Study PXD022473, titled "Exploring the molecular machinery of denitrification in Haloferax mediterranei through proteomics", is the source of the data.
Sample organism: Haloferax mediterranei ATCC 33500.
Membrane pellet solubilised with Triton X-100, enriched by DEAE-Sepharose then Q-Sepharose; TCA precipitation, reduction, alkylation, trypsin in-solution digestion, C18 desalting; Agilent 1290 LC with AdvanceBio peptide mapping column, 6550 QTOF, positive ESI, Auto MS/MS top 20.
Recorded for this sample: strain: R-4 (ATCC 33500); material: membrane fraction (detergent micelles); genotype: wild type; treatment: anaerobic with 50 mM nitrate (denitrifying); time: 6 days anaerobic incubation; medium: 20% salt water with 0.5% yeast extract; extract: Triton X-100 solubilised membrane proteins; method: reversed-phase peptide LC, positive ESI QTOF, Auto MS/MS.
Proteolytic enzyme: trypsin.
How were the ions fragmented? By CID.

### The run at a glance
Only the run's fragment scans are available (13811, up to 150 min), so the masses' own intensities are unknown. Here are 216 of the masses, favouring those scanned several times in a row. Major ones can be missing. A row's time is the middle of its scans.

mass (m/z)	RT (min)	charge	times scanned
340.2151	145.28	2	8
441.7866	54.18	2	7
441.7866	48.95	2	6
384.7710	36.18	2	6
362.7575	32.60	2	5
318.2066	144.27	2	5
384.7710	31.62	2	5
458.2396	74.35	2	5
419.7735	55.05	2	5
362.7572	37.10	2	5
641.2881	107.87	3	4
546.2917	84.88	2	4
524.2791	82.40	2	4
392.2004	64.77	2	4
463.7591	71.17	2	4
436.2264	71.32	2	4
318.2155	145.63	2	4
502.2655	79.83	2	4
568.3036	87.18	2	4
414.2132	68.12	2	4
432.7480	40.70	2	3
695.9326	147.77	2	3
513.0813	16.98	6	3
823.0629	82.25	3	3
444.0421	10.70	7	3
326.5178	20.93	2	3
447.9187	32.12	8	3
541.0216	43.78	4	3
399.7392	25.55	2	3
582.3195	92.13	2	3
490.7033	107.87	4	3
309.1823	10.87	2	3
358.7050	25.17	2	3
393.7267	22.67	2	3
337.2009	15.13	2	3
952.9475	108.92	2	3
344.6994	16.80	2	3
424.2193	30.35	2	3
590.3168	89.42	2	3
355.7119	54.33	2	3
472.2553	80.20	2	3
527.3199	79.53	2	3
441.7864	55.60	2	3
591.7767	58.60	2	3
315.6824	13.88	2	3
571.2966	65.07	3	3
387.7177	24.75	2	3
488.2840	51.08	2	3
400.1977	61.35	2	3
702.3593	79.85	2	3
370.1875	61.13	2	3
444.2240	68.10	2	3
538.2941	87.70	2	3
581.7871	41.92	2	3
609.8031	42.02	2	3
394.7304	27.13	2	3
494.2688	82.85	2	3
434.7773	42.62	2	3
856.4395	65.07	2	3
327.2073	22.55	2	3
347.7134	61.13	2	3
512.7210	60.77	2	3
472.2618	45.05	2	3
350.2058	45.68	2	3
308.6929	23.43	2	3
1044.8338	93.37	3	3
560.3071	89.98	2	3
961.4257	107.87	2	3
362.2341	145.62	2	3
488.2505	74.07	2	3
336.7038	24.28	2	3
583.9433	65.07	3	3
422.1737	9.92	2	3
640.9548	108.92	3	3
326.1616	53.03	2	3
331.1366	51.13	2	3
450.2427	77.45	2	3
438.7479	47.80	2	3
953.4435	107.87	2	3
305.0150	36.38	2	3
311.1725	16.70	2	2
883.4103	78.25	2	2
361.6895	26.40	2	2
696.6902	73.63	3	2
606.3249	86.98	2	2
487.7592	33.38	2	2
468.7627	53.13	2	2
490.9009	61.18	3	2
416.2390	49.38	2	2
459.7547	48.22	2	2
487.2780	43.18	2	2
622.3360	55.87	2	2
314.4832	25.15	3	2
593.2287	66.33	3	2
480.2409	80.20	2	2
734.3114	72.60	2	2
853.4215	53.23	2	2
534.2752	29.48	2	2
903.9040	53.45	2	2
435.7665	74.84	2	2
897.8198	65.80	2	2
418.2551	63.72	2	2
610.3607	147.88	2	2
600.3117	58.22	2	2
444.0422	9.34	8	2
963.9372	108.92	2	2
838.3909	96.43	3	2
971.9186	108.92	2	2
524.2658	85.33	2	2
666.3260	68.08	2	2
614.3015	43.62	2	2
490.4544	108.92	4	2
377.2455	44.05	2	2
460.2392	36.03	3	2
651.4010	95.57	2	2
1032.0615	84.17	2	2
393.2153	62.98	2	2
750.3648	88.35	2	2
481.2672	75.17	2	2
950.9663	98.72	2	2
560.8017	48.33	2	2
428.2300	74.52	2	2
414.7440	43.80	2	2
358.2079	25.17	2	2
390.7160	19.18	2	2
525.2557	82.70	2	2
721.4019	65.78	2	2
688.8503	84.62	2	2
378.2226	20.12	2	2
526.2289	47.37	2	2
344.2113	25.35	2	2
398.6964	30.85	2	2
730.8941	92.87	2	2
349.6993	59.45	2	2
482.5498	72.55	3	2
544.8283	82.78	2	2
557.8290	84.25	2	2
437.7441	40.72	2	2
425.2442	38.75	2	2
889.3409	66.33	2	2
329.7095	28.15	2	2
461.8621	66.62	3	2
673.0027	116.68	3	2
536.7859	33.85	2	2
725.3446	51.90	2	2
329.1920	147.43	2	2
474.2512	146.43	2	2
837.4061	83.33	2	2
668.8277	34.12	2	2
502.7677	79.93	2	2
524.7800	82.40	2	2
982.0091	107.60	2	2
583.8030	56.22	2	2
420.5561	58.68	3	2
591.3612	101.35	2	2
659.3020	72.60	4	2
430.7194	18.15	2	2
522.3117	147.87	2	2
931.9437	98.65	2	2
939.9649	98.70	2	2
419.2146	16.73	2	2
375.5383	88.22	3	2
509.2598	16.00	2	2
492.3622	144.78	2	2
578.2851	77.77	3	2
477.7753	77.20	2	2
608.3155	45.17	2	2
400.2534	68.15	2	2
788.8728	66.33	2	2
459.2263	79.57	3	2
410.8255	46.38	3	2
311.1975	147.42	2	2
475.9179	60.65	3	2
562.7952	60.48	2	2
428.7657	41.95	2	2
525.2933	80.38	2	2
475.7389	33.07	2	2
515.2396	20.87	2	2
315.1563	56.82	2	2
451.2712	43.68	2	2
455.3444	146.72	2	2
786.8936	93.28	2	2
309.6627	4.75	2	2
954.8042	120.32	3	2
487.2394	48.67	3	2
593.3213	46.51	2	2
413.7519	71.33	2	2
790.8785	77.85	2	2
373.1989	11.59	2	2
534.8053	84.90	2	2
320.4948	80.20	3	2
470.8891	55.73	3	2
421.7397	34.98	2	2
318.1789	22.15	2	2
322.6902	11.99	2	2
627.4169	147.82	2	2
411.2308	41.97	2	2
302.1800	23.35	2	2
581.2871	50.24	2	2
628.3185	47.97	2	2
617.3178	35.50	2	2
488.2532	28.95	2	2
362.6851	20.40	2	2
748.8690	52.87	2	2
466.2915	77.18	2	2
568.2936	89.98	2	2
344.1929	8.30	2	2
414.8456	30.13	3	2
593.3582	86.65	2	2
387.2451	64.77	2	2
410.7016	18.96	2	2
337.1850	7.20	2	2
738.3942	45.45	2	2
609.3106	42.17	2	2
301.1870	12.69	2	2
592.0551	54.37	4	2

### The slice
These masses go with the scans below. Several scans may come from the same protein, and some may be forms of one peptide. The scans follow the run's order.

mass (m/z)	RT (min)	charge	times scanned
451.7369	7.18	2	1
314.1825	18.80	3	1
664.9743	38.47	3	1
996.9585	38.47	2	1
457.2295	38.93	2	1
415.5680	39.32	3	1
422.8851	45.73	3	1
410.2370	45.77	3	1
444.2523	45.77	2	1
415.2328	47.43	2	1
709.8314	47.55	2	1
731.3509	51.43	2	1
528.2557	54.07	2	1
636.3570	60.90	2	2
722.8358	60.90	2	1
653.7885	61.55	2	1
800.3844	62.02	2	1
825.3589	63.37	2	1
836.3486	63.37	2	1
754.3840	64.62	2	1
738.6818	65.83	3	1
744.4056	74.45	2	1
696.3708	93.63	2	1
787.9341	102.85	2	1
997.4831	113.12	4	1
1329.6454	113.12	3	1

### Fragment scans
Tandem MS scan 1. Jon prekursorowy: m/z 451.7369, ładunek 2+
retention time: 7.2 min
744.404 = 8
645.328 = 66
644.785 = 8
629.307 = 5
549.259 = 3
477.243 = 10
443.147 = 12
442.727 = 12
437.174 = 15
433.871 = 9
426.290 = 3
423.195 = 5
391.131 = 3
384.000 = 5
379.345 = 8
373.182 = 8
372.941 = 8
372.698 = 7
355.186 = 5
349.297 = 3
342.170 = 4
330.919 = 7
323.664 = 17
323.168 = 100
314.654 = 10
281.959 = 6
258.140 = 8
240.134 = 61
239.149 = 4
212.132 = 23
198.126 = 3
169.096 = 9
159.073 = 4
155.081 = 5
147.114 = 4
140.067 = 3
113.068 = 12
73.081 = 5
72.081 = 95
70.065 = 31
Identified fragments: y4 at 477.243, y6 at 645.328, y6^2 at 323.168, y7 at 744.404, y7^2 at 372.698, b2 at 159.073, b3 at 258.140, y6-NH3^2 at 314.654, b3-H2O at 240.134, prec-H2O^2 at 442.727, int(PA) at 169.096, imm. P at 70.065, imm. V at 72.081
Peptide: GTVPANSTR
ID confidence: 65%
Close rivals: none close
Source protein: Serine protease (HFX_6076, I3RAE3), if the peptide is right

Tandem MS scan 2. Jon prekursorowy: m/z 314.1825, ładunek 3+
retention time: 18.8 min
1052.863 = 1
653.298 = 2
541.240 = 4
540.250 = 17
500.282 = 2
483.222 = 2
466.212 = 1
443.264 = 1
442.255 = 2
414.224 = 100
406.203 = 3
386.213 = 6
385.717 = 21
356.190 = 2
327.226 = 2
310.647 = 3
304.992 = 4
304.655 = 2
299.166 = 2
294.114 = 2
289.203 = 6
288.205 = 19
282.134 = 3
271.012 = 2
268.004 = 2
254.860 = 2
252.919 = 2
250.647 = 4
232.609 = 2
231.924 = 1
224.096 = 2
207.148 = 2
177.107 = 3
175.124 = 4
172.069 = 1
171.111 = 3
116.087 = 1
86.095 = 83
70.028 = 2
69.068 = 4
Identified fragments: y2 at 288.205, y4 at 500.282, y4^2 at 250.647, y6^2 at 385.717, y7^2 at 414.224, b2 at 171.111, imm. L/I at 86.095
Peptide: IGNRPDLR
ID confidence: 90%
Close rivals: none close
Source protein: Serine protease (HFX_6076, I3RAE3)

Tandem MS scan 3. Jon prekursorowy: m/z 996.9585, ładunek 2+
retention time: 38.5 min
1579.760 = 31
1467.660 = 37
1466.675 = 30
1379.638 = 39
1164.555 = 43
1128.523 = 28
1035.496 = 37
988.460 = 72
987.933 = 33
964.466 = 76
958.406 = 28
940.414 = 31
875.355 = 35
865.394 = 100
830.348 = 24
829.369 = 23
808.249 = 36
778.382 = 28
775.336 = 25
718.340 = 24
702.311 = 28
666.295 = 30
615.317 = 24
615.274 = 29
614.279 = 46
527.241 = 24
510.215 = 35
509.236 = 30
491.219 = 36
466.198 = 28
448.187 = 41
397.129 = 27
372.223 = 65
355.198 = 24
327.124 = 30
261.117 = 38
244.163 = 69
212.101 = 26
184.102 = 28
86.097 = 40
Identified fragments: y2 at 244.163, y3 at 372.223, y5 at 615.317, y6 at 778.382, y7 at 865.394, y8 at 964.466, y9 at 1035.496, y10 at 1164.555, y12 at 1379.638, y13 at 1466.675, y14 at 1579.760, b2 at 212.101, b3 at 327.124, b5 at 527.241, b6 at 614.279, b8 at 829.369, b9 at 958.406, b11 at 1128.523, y3-NH3 at 355.198, b4-NH3 at 397.129, b5-H2O at 509.236, b5-NH3 at 510.215, b9-H2O at 940.414, prec-NH3^2 at 988.460, imm. L/I at 86.097
Peptide: NPDSLSSQEAVSYQDQPK
ID confidence: 99%
Close rivals: none close
Source protein: High potential iron-sulfur proteins family profile domain-containing protein (HFX_6278, I3RAZ0)

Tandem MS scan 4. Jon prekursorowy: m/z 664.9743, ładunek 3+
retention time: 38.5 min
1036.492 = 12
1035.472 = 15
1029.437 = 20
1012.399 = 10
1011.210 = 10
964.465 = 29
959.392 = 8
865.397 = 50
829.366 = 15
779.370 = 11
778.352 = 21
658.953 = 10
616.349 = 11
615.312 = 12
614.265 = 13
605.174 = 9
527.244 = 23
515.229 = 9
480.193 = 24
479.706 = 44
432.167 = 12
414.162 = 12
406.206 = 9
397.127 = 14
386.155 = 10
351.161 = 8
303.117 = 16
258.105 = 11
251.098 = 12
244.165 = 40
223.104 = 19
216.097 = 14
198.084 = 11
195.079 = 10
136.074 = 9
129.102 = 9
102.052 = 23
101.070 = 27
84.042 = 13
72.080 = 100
Same neutral mass as scan 3, in a different charge state and at about the same time. The peaks in common include scan 3's b5, b8, y2, y5, y7 and y8.
Identified fragments: y2 at 244.165, y5 at 615.312, y7 at 865.397, y8 at 964.465, b4 at 414.162, b5 at 527.244, b8 at 829.366, b10 at 1029.437, y1-H2O at 129.102, b2-NH3 at 195.079, int(SQ) at 216.097, int(QE) at 258.105, int(SSQE) at 432.167, imm. V at 72.080, imm. Q at 101.070, imm. Y at 136.074
Peptide: NPDSLSSQEAVSYQDQPK
ID confidence: 90%
Close rivals: none close
Source protein: High potential iron-sulfur proteins family profile domain-containing protein (HFX_6278, I3RAZ0)

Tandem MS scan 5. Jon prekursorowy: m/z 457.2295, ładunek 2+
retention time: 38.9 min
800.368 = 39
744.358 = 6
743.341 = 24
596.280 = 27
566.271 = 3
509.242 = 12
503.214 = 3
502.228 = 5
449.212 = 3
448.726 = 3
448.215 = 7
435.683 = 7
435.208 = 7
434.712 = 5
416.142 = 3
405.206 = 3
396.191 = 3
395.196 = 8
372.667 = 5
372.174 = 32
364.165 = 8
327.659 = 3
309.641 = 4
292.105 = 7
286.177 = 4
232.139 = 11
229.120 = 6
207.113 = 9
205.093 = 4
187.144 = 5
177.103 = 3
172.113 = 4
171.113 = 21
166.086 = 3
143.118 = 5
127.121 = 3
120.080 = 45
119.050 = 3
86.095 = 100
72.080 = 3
Identified fragments: y2 at 232.139, y3 at 395.196, y4 at 509.242, y5 at 596.280, y6 at 743.341, y6^2 at 372.174, y7 at 800.368, b2 at 171.113, b4 at 405.206, b5-NH3 at 502.228, a2 at 143.118, prec-H2O^2 at 448.215, imm. L/I at 86.095, imm. F at 120.080
Peptide: LGFSNYGR
ID confidence: 99%
Close rivals: none close
Source protein: Serine protease (HFX_6076, I3RAE3)

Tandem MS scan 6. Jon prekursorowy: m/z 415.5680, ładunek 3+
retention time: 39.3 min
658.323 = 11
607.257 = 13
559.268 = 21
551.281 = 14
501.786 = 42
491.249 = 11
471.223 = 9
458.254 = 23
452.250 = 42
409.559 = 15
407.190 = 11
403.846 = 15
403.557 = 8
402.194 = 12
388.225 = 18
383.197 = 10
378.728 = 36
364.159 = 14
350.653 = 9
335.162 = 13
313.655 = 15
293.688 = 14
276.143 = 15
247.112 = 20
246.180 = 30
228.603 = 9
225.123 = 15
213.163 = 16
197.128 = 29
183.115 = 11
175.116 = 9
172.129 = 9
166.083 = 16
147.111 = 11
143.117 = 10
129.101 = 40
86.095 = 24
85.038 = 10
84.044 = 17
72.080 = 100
Identified fragments: y1 at 147.111, y2 at 246.180, y4 at 458.254, y7^2 at 378.728, y8^2 at 452.250, y9^2 at 501.786, y1-H2O at 129.101, b2-H2O at 225.123, b4-H2O at 471.223, b9-H2O^2 at 491.249, prec-H2O^3 at 409.559, imm. V at 72.080, imm. E-H2O at 84.044, imm. L/I at 86.095
Peptide: ELVM[Oxidation]VAKPDVK
ID confidence: 99%
Close rivals: none close
Source protein: Serine protease (HFX_6076, I3RAE3)

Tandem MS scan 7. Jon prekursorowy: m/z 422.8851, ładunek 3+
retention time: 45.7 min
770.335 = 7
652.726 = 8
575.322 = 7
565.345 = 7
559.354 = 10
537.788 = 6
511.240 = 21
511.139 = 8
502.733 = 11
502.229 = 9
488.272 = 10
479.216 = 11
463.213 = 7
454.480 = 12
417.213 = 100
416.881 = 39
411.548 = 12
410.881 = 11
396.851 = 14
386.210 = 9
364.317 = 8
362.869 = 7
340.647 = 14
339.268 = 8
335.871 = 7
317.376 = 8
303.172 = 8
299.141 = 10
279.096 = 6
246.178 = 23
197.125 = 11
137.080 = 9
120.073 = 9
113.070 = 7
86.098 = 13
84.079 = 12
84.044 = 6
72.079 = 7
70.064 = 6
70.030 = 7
Identified fragments: none made
Peptide: no peptide assigned

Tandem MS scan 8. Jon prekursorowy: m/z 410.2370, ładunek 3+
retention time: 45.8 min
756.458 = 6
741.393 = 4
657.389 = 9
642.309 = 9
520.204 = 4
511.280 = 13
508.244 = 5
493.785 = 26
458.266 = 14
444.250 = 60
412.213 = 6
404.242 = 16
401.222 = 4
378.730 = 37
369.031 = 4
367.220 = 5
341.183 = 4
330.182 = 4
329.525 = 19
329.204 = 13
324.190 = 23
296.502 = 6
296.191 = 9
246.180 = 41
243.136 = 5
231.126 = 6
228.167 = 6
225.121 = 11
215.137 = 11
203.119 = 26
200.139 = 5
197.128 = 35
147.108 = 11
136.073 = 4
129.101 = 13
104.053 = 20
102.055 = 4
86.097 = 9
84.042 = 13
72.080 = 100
Relative to scan 6, this peptide measures about 15.99 Da lighter. Recurring here: scan 6's y2 and y7^2. Shifted by that mass, divided by the ion's charge: that scan's y8^2 to 444.250, y9^2 to 493.785.
Identified fragments: y2 at 246.180, y4 at 458.266, y6 at 657.389, y6^2 at 329.204, y7 at 756.458, y7^2 at 378.730, y8^2 at 444.250, y8^3 at 296.502, y9^2 at 493.785, y9^3 at 329.525, y10^3 at 367.220, b2 at 243.136, y1-H2O at 129.101, y2-H2O at 228.167, b2-H2O at 225.121, b3-H2O at 324.190, a1 at 102.055, a2 at 215.137, int(AK) at 200.139, int(VMV) at 330.182, int(KPD) at 341.183, int(VMVA) at 401.222, imm. V at 72.080, imm. L/I at 86.097, imm. M at 104.053
Peptide: ELVMVAKPDVK
ID confidence: 99%
Close rivals: none close
Source protein: Serine protease (HFX_6076, I3RAE3)

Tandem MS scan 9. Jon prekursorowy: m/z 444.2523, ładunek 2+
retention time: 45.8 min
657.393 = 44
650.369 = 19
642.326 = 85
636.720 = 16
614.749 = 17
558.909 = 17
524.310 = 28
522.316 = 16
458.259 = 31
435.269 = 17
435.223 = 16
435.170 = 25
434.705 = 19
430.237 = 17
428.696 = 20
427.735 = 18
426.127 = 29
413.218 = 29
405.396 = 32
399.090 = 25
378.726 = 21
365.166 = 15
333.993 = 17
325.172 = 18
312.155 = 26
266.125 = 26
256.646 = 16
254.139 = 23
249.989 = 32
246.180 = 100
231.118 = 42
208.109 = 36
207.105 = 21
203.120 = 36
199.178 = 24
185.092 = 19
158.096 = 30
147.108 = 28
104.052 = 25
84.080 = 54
Compared with scan 8, the neutral mass is about 341.20 Da lighter. Shared peaks include scan 8's y2, y4 and y6.
Identified fragments: y2 at 246.180, y4 at 458.259, y6 at 657.393, b2 at 231.118, b6 at 642.326, b4-NH3 at 413.218, a2 at 203.120, int(PDV) at 312.155, imm. K-NH3 at 84.080, imm. M at 104.052
Peptide: MVAKPDVK
ID confidence: 90%
Close rivals: none close
Source protein: Serine protease (HFX_6076, I3RAE3)

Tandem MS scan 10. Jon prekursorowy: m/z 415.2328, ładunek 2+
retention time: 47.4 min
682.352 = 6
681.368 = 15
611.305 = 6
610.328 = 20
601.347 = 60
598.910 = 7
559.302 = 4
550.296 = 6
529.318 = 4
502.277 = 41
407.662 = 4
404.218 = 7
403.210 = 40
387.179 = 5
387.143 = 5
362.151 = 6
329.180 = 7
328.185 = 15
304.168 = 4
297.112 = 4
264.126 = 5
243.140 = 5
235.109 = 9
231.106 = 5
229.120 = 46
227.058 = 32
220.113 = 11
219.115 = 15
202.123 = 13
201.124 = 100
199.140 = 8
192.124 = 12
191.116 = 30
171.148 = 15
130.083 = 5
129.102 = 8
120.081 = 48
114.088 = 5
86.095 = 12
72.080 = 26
Identified fragments: y3 at 403.210, y4 at 502.277, y5 at 601.347, b2 at 229.120, b3 at 328.185, a2 at 201.124, imm. V at 72.080, imm. L/I at 86.095
Peptide: DIVVPMR
ID confidence: 70%
Close rivals: none close
Source protein: DUF7315 domain-containing protein (HFX_0810, I3R2S2), if the peptide is right

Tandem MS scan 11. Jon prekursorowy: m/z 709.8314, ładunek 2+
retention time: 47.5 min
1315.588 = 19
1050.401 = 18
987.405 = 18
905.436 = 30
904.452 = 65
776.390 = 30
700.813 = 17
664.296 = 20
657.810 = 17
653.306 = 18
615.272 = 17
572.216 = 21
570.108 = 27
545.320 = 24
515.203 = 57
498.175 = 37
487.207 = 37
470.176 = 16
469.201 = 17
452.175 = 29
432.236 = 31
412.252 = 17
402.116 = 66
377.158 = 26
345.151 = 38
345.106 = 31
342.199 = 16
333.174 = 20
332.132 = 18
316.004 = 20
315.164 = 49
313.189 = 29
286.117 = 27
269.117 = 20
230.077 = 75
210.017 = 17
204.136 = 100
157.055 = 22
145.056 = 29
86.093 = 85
Identified fragments: y2 at 204.136, y3 at 333.174, y4 at 432.236, y5 at 545.320, y7 at 776.390, y9 at 904.452, b2 at 230.077, b3 at 345.106, b4 at 402.116, b5 at 515.203, b6 at 572.216, b10 at 987.405, y3-H2O at 315.164, b5-NH3 at 498.175, a5 at 487.207, prec-H2O^2 at 700.813, int(IVE) at 342.199, imm. L/I at 86.093
Peptide: NDDGLGAC[Carbamidomethyl]AIVEGK
ID confidence: 99%
Close rivals: none close
Source protein: High potential iron-sulfur proteins family profile domain-containing protein (HFX_6278, I3RAZ0)

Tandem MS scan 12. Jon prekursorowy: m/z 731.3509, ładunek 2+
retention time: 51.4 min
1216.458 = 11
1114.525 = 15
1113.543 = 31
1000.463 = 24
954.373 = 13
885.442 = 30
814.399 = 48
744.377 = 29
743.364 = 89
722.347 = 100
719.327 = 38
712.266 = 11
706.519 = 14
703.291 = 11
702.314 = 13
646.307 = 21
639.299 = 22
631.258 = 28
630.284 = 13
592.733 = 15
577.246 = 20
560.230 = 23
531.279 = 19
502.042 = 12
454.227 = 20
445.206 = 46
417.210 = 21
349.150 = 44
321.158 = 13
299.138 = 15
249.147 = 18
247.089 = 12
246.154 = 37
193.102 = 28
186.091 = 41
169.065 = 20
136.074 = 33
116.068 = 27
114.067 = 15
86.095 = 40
Identified fragments: y2 at 246.154, y5 at 531.279, y6 at 646.307, y7 at 743.364, y8 at 814.399, y9 at 885.442, y10 at 1000.463, y11 at 1113.543, b3 at 349.150, b7 at 719.327, b4-NH3 at 445.206, b5-NH3 at 560.230, b6-H2O at 630.284, b6-NH3 at 631.258, b7-NH3 at 702.314, a3 at 321.158, prec-H2O^2 at 722.347, imm. L/I at 86.095, imm. Y at 136.074
Peptide: QGYLDAAPDGIDAR
ID confidence: 99%
Close rivals: none close
Source protein: Serine protease (HFX_6076, I3RAE3)

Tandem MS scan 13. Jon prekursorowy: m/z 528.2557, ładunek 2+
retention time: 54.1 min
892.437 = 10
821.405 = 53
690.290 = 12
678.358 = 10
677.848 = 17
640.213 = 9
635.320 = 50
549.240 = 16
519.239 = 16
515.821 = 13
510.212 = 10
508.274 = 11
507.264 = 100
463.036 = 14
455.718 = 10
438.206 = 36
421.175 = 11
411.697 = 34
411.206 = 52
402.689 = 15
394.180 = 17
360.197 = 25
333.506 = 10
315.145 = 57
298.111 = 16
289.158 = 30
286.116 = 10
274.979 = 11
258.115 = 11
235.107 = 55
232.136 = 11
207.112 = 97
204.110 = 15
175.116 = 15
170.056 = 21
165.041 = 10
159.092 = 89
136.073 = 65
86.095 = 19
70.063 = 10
Identified fragments: y1 at 175.116, y2 at 232.136, y3 at 289.158, y4 at 360.197, y5 at 507.264, y6 at 635.320, y7 at 821.405, y7^2 at 411.206, y8 at 892.437, b2 at 235.107, b4 at 549.240, y7-NH3^2 at 402.689, y8-NH3^2 at 438.206, a2 at 207.112, prec-H2O^2 at 519.239, int(WQ) at 315.145, imm. Y at 136.073, imm. W at 159.092
Peptide: YAWQFAGGR
ID confidence: 99%
Close rivals: none close
Source protein: Serine protease (HFX_6076, I3RAE3)

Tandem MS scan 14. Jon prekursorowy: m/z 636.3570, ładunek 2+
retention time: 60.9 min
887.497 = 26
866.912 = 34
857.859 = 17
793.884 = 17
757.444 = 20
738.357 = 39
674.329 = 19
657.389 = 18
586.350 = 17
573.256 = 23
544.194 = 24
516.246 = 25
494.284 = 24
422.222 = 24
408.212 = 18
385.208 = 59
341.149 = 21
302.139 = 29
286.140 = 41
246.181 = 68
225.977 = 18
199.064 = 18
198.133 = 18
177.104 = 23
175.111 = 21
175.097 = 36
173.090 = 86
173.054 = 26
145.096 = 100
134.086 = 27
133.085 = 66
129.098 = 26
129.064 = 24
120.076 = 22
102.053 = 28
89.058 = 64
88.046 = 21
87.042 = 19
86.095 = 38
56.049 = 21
Relative to scan 8, the neutral mass is about 43.01 Da heavier. Recurring here: that scan's y2 and y6. Shifted by that mass: scan 8's b2 to 286.140.
Identified fragments: y2 at 246.181, y5 at 586.350, y6 at 657.389, y8 at 887.497, b1 at 173.054, b2 at 286.140, b3 at 385.208, b4 at 516.246, imm. L/I at 86.095, imm. E at 102.053
Peptide: [Carbamyl]-ELVMVAKPDVK
ID confidence: 90%
Close rivals: none close
Source protein: Serine protease (HFX_6076, I3RAE3)

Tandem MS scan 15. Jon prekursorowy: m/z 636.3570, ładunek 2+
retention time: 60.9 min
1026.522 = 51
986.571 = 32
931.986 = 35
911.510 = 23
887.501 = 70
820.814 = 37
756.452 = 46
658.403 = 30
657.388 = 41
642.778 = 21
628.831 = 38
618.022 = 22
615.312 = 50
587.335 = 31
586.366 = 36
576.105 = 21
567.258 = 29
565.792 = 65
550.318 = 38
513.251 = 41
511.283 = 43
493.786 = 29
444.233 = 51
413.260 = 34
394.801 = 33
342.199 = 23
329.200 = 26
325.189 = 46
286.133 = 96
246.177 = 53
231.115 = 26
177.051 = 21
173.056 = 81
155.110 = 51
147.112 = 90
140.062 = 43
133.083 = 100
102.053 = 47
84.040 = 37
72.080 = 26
The same precursor as scan 14 and at about the same time. Shared peaks include that scan's b1, y2, y6 and y8.
Identified fragments: y1 at 147.112, y2 at 246.177, y5 at 586.366, y6 at 657.388, y6^2 at 329.200, y7 at 756.452, y8 at 887.501, y9 at 986.571, y9^2 at 493.786, b1 at 173.056, b5 at 615.312, b8 at 911.510, b9 at 1026.522, imm. V at 72.080
Peptide: [Carbamyl]-ELVMVAKPDVK
ID confidence: 90%
Close rivals: none close
Source protein: Serine protease (HFX_6076, I3RAE3)

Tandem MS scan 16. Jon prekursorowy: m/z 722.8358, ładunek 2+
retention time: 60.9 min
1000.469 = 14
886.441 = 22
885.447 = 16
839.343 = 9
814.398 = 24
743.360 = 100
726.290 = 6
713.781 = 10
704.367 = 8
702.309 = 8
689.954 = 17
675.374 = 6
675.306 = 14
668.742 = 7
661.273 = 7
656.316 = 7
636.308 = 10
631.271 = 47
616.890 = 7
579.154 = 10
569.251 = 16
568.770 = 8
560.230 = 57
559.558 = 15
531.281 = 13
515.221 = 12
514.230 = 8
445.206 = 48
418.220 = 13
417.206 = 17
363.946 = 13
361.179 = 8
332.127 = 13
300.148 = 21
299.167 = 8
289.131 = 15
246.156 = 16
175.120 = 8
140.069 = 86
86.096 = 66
Compared with scan 12, this peptide measures about 17.03 Da lighter. Recurring here: that scan's y2, y5, y7, y8, y9 and y10. Moved by the same mass: that scan's b3 to 332.127, b7 to 702.309.
Identified fragments: y1 at 175.120, y2 at 246.156, y3 at 361.179, y5 at 531.281, y7 at 743.360, y8 at 814.398, y9 at 885.447, y10 at 1000.469, b3 at 332.127, b4 at 445.206, b5 at 560.230, b6 at 631.271, b7 at 702.309, int(PDGIDA) at 569.251, imm. L/I at 86.096
Peptide: [Gln->pyro-Glu]-QGYLDAAPDGIDAR
ID confidence: 99%
Close rivals: none close
Source protein: Serine protease (HFX_6076, I3RAE3)

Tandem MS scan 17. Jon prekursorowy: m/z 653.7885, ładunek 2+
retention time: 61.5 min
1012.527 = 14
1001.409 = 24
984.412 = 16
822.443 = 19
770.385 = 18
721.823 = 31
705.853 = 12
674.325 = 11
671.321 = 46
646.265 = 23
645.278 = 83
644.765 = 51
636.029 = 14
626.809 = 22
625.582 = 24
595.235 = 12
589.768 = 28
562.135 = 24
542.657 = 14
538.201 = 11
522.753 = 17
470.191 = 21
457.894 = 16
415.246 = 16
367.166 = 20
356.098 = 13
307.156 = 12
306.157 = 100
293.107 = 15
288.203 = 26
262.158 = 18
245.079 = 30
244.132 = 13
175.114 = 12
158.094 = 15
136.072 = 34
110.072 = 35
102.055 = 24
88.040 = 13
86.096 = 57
Identified fragments: none made
Peptide: unassigned

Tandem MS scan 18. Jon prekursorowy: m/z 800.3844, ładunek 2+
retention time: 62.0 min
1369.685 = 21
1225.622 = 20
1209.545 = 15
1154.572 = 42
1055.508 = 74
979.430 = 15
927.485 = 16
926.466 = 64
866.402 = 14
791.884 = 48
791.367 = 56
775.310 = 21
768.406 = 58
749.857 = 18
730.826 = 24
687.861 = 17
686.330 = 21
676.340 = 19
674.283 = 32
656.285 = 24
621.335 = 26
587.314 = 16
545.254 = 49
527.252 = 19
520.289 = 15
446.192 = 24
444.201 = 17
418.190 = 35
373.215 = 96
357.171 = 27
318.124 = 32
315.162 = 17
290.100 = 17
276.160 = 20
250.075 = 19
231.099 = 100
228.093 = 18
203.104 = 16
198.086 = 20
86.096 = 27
Identified fragments: y3 at 373.215, y4 at 520.289, y5 at 621.335, y6 at 768.406, y8 at 926.466, y9 at 1055.508, y10 at 1154.572, y11 at 1225.622, y13 at 1369.685, y14^2 at 749.857, b2 at 231.099, b3 at 318.124, b5 at 446.192, b6 at 545.254, b10 at 979.430, y13-H2O^2 at 676.340, b6-H2O at 527.252, b7-H2O at 656.285, b12-H2O at 1209.545, a2 at 203.104, a5 at 418.190, prec-H2O^2 at 791.367, prec-NH3^2 at 791.884
Peptide: TESGAVEGTFTFPTR
ID confidence: 99%
Close rivals: none close
Source protein: Peroxiredoxin (osmC, I3R4D7)

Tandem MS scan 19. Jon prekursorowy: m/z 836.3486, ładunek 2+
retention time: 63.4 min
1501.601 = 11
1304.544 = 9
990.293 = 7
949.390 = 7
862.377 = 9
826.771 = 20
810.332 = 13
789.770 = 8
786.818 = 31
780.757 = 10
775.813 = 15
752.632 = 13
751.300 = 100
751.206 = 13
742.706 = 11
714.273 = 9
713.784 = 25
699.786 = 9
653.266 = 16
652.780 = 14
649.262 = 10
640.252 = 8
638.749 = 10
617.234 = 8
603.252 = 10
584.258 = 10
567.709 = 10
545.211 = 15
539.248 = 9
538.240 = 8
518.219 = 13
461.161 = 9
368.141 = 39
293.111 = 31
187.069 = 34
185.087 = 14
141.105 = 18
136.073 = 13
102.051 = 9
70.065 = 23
Identified fragments: none made
Peptide: unknown

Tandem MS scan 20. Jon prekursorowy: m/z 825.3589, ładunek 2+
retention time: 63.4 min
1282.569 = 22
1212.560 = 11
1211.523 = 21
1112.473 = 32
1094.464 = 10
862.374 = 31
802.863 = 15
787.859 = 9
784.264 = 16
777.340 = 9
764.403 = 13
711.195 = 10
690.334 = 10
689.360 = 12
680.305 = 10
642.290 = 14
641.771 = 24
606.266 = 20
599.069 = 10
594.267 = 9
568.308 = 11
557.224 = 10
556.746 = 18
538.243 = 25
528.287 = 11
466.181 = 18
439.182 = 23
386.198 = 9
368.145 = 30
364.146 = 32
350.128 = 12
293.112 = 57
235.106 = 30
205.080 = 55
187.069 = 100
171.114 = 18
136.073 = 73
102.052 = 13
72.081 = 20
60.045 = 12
Identified fragments: y2 at 205.080, y3 at 368.145, y4 at 439.182, y5 at 538.243, b2 at 171.114, b8 at 862.374, b10 at 1112.473, b11 at 1211.523, b12 at 1282.569, y2-H2O at 187.069, y3-H2O at 350.128, b10-H2O at 1094.464, int(AY) at 235.106, int(YE) at 293.112, int(AYE) at 364.146, imm. S at 60.045, imm. V at 72.081, imm. Y at 136.073
Peptide: VAPDGYC[Carbamidomethyl]VSYVAYEG
ID confidence: 90%
Close rivals: none close
Source protein: High potential iron-sulfur proteins family profile domain-containing protein (HFX_6278, I3RAZ0)

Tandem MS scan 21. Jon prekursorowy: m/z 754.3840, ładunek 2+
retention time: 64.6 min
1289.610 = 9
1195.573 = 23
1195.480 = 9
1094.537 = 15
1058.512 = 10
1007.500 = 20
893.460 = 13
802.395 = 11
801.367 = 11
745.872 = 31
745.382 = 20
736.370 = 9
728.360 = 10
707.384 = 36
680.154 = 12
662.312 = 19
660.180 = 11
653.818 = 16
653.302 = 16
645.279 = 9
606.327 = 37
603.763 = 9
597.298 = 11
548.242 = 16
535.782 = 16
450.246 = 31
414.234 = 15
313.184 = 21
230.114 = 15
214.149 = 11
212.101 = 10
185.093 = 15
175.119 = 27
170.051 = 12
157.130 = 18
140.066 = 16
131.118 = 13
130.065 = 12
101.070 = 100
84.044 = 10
Identified fragments: y1 at 175.119, y3 at 450.246, y5 at 606.327, y6 at 707.384, y7 at 893.460, y8 at 1007.500, y9 at 1094.537, y10 at 1195.573, b3 at 313.184, b4 at 414.234, b10 at 1058.512, y11-NH3^2 at 653.818, b6-H2O at 597.298, prec-H2O^2 at 745.382, prec-NH3^2 at 745.872, int(QT-H2O) at 212.101, int(QT) at 230.114, imm. Q-NH3 at 84.044, imm. Q at 101.070
Peptide: ALQTSNWTGVQFR
ID confidence: 99%
Close rivals: none close
Source protein: Serine protease (HFX_6076, I3RAE3)

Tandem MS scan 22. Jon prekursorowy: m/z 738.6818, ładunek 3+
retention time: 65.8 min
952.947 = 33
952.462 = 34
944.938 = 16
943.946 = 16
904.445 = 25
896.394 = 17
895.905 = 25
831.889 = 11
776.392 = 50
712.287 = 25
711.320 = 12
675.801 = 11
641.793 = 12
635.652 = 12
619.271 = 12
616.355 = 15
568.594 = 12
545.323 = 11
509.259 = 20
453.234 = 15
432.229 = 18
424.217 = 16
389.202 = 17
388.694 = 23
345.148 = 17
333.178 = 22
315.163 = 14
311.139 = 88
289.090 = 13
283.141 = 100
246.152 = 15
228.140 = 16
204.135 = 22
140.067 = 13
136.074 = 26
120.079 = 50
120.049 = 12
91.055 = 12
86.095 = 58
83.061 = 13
Against scan 11, the neutral mass is about 795.38 Da heavier. Shared peaks include that scan's y2, y3, y5, y7 and y9.
Identified fragments: y2 at 204.135, y3 at 333.178, y5 at 545.323, y6 at 616.355, y7 at 776.392, y7^2 at 388.694, y9 at 904.445, y17^2 at 895.905, y18^2 at 952.462, b2 at 311.139, b3 at 424.217, y3-H2O at 315.163, y18-NH3^2 at 943.946, b12-NH3^2 at 675.801, b13-NH3^2 at 711.320, a2 at 283.141, imm. L/I at 86.095, imm. F at 120.079, imm. Y at 136.074
Peptide: FYIEDKNDDGLGAC[Carbamidomethyl]AIVEGK
ID confidence: 90%
Close rivals: none close
Source protein: High potential iron-sulfur proteins family profile domain-containing protein (HFX_6278, I3RAZ0)

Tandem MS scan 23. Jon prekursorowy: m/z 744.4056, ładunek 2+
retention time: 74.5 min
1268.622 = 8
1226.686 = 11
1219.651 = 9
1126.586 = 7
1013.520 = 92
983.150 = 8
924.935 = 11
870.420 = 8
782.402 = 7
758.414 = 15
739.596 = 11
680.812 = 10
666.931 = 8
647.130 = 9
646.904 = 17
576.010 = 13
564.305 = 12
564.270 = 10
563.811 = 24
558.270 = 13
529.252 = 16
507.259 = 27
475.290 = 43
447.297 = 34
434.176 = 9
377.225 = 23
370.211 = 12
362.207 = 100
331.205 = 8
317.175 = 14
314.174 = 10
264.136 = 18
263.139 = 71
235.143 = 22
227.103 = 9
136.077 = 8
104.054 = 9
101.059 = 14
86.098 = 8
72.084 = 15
Identified fragments: y11 at 1013.520, y11^2 at 507.259, y12^2 at 563.811, b2 at 263.139, b3 at 362.207, b4 at 475.290, b7 at 758.414, a2 at 235.143, a4 at 447.297, int(PE) at 227.103, imm. V at 72.084, imm. L/I at 86.098, imm. Y at 136.077
Peptide: VYVIPEGLGIDGAGK
ID confidence: 90%
Close rivals: none close
Source protein: Glyceraldehyde-3-phosphate dehydrogenase (gap, M0J0B7)

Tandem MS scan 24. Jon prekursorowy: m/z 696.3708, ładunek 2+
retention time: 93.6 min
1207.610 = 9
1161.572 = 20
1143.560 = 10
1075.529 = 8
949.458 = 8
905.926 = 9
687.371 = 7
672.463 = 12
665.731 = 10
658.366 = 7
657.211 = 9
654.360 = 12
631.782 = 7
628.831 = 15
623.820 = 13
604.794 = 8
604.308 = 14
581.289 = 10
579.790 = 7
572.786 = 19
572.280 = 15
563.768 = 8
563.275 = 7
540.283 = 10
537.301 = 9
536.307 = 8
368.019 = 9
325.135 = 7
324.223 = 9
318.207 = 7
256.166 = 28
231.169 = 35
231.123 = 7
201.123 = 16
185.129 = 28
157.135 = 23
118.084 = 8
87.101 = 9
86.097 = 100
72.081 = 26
Identified fragments: y2 at 231.169, y3 at 318.207, y12 at 1207.610, b2 at 185.129, b3 at 256.166, b12 at 1161.572, b12-H2O at 1143.560, a2 at 157.135, prec-H2O^2 at 687.371, int(SL) at 201.123, imm. V at 72.081, imm. L/I at 86.097, imm. L/I isotope at 87.101
Peptide: ALAGPEITLDASLV and a sodium ion in place of a proton (+21.982 Da), position not fixed by the fragments
ID confidence: 40%
Close rivals: none close
Source protein: Peroxiredoxin (osmC, I3R4D7), if the peptide is right

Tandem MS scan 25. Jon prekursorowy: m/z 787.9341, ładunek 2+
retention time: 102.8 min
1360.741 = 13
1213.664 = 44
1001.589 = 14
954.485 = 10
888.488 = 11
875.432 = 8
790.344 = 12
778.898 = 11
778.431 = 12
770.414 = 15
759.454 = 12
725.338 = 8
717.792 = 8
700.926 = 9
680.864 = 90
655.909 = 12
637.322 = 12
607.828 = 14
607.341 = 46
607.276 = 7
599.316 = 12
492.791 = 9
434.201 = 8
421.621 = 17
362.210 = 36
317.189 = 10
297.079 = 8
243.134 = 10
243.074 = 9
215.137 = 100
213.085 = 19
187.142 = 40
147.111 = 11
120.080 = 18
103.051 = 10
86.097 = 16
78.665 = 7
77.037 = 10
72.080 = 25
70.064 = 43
Identified fragments: y1 at 147.111, y7 at 759.454, y8 at 888.488, y9 at 1001.589, y11 at 1213.664, y11^2 at 607.341, y12 at 1360.741, y12^2 at 680.864, b2 at 215.137, b3 at 362.210, y9-NH3^2 at 492.791, a2 at 187.142, int(PD) at 213.085, int(LE) at 243.134, imm. P at 70.064, imm. L/I at 86.097, imm. F at 120.080
Peptide: TIFPDLEIDTLGLK
ID confidence: 90%
Close rivals: none close
Source protein: Glyceraldehyde-3-phosphate dehydrogenase (gap, M0J0B7)

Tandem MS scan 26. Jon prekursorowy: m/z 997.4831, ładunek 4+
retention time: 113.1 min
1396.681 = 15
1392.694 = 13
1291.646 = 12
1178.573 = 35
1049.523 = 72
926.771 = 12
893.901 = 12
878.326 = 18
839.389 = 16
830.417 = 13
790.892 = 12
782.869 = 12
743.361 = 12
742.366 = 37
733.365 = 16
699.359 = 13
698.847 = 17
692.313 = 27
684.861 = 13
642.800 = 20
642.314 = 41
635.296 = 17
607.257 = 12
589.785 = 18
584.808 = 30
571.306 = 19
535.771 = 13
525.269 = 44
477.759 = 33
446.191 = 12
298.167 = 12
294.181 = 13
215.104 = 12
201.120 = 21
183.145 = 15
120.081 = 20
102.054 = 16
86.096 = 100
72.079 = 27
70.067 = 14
Identified fragments: y5 at 635.296, y6 at 692.313, y7 at 839.389, y9 at 1049.523, y9^2 at 525.269, y10 at 1178.573, y10^2 at 589.785, y11 at 1291.646, y12 at 1392.694, b10^2 at 477.759, b12^2 at 584.808, b13^2 at 642.314, b14 at 1396.681, b14^2 at 698.847, b15^2 at 742.366, b16^2 at 790.892, b15-H2O^2 at 733.365, int(DV) at 215.104, imm. P at 70.067, imm. V at 72.079, imm. L/I at 86.096, imm. E at 102.054, imm. F at 120.081
Peptide: ARPEGLTSAADVDISPLSDVLDDEGATIEPLFGTTEER
ID confidence: 90%
Close rivals: none close
Source protein: Serine protease (HFX_6076, I3RAE3)

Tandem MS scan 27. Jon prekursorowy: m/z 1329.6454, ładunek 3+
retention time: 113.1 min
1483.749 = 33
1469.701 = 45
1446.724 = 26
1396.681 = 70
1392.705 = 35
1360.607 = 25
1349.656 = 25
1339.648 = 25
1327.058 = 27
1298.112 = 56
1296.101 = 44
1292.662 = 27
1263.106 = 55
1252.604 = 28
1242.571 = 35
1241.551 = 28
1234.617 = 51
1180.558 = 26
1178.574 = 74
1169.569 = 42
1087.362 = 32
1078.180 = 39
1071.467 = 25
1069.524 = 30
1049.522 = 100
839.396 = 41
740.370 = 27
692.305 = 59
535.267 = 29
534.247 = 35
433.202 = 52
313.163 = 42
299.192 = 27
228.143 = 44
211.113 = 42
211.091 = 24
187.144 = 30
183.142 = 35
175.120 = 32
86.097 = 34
Same neutral mass as scan 26, at another charge and at about the same time. The peaks in common include that scan's b14, y7, y9, y10 and y12.
Identified fragments: y1 at 175.120, y3 at 433.202, y4 at 534.247, y7 at 839.396, y9 at 1049.522, y10 at 1178.574, y12 at 1392.705, y23^2 at 1252.604, y24^2 at 1296.101, b2 at 228.143, b11 at 1069.524, b11^2 at 535.267, b14 at 1396.681, b15 at 1483.749, b23^2 at 1169.569, b26^2 at 1298.112, b29^2 at 1469.701, y13-NH3 at 1446.724, b27-H2O^2 at 1339.648, imm. L/I at 86.097
Peptide: ARPEGLTSAADVDISPLSDVLDDEGATIEPLFGTTEER
ID confidence: 90%
Close rivals: none close
Source protein: Serine protease (HFX_6076, I3RAE3)

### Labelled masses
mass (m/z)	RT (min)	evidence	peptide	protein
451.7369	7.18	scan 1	GTVPANSTR (uncertain)	Serine protease (I3RAE3), if the peptide is right
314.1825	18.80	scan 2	IGNRPDLR	Serine protease (I3RAE3)
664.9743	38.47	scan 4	NPDSLSSQEAVSYQDQPK	High potential iron-sulfur proteins family profile domain-containing protein (I3RAZ0)
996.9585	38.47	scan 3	NPDSLSSQEAVSYQDQPK	High potential iron-sulfur proteins family profile domain-containing protein (I3RAZ0)
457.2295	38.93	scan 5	LGFSNYGR	Serine protease (I3RAE3)
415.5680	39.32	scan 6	ELVM[Oxidation]VAKPDVK	Serine protease (I3RAE3)
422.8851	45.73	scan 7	unassigned	-
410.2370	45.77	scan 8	ELVMVAKPDVK	Serine protease (I3RAE3)
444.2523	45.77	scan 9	MVAKPDVK	Serine protease (I3RAE3)
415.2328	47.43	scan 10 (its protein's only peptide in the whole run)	DIVVPMR (uncertain)	DUF7315 domain-containing protein (I3R2S2), if the peptide is right (rests on one peptide)
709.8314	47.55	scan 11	NDDGLGAC[Carbamidomethyl]AIVEGK	High potential iron-sulfur proteins family profile domain-containing protein (I3RAZ0)
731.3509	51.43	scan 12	QGYLDAAPDGIDAR	Serine protease (I3RAE3)
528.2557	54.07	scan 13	YAWQFAGGR	Serine protease (I3RAE3)
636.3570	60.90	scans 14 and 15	[Carbamyl]-ELVMVAKPDVK	Serine protease (I3RAE3)
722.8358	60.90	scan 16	[Gln->pyro-Glu]-QGYLDAAPDGIDAR	Serine protease (I3RAE3)
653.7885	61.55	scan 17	unassigned	-
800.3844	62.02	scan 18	TESGAVEGTFTFPTR	osmC
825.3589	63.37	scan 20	VAPDGYC[Carbamidomethyl]VSYVAYEG	High potential iron-sulfur proteins family profile domain-containing protein (I3RAZ0)
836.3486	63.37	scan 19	unassigned	-
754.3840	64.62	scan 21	ALQTSNWTGVQFR	Serine protease (I3RAE3)
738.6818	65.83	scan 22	FYIEDKNDDGLGAC[Carbamidomethyl]AIVEGK	High potential iron-sulfur proteins family profile domain-containing protein (I3RAZ0)
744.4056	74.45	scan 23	VYVIPEGLGIDGAGK	gap
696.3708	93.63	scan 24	ALAGPEITLDASLV + a sodium ion in place of a proton (+21.982 Da) (site open) (only a guess)	osmC, if the peptide is right
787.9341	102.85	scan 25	TIFPDLEIDTLGLK	gap
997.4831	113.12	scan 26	ARPEGLTSAADVDISPLSDVLDDEGATIEPLFGTTEER	Serine protease (I3RAE3)
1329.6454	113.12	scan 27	ARPEGLTSAADVDISPLSDVLDDEGATIEPLFGTTEER	Serine protease (I3RAE3)

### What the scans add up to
- Scans 2, 5, 6, 8, 9, 12, 13, 14, 15, 16, 21, 26 and 27: 8 peptides of Serine protease (HFX_6076, I3RAE3). These scans cover residues 16-26, 29-66, 155-177, 376-383, 473-480 and 486-498 of its 576 residues. Scan 1 may belong here too.
- Scans 3, 4, 11, 20 and 22: 4 peptides of High potential iron-sulfur proteins family profile domain-containing protein (HFX_6278, I3RAZ0). These scans cover residues 66-83 and 93-127 of its 127 residues.
- Scans 23 and 25: 2 peptides of Glyceraldehyde-3-phosphate dehydrogenase (gap, M0J0B7). These scans cover residues 209-222 and 256-270 of its 364 residues.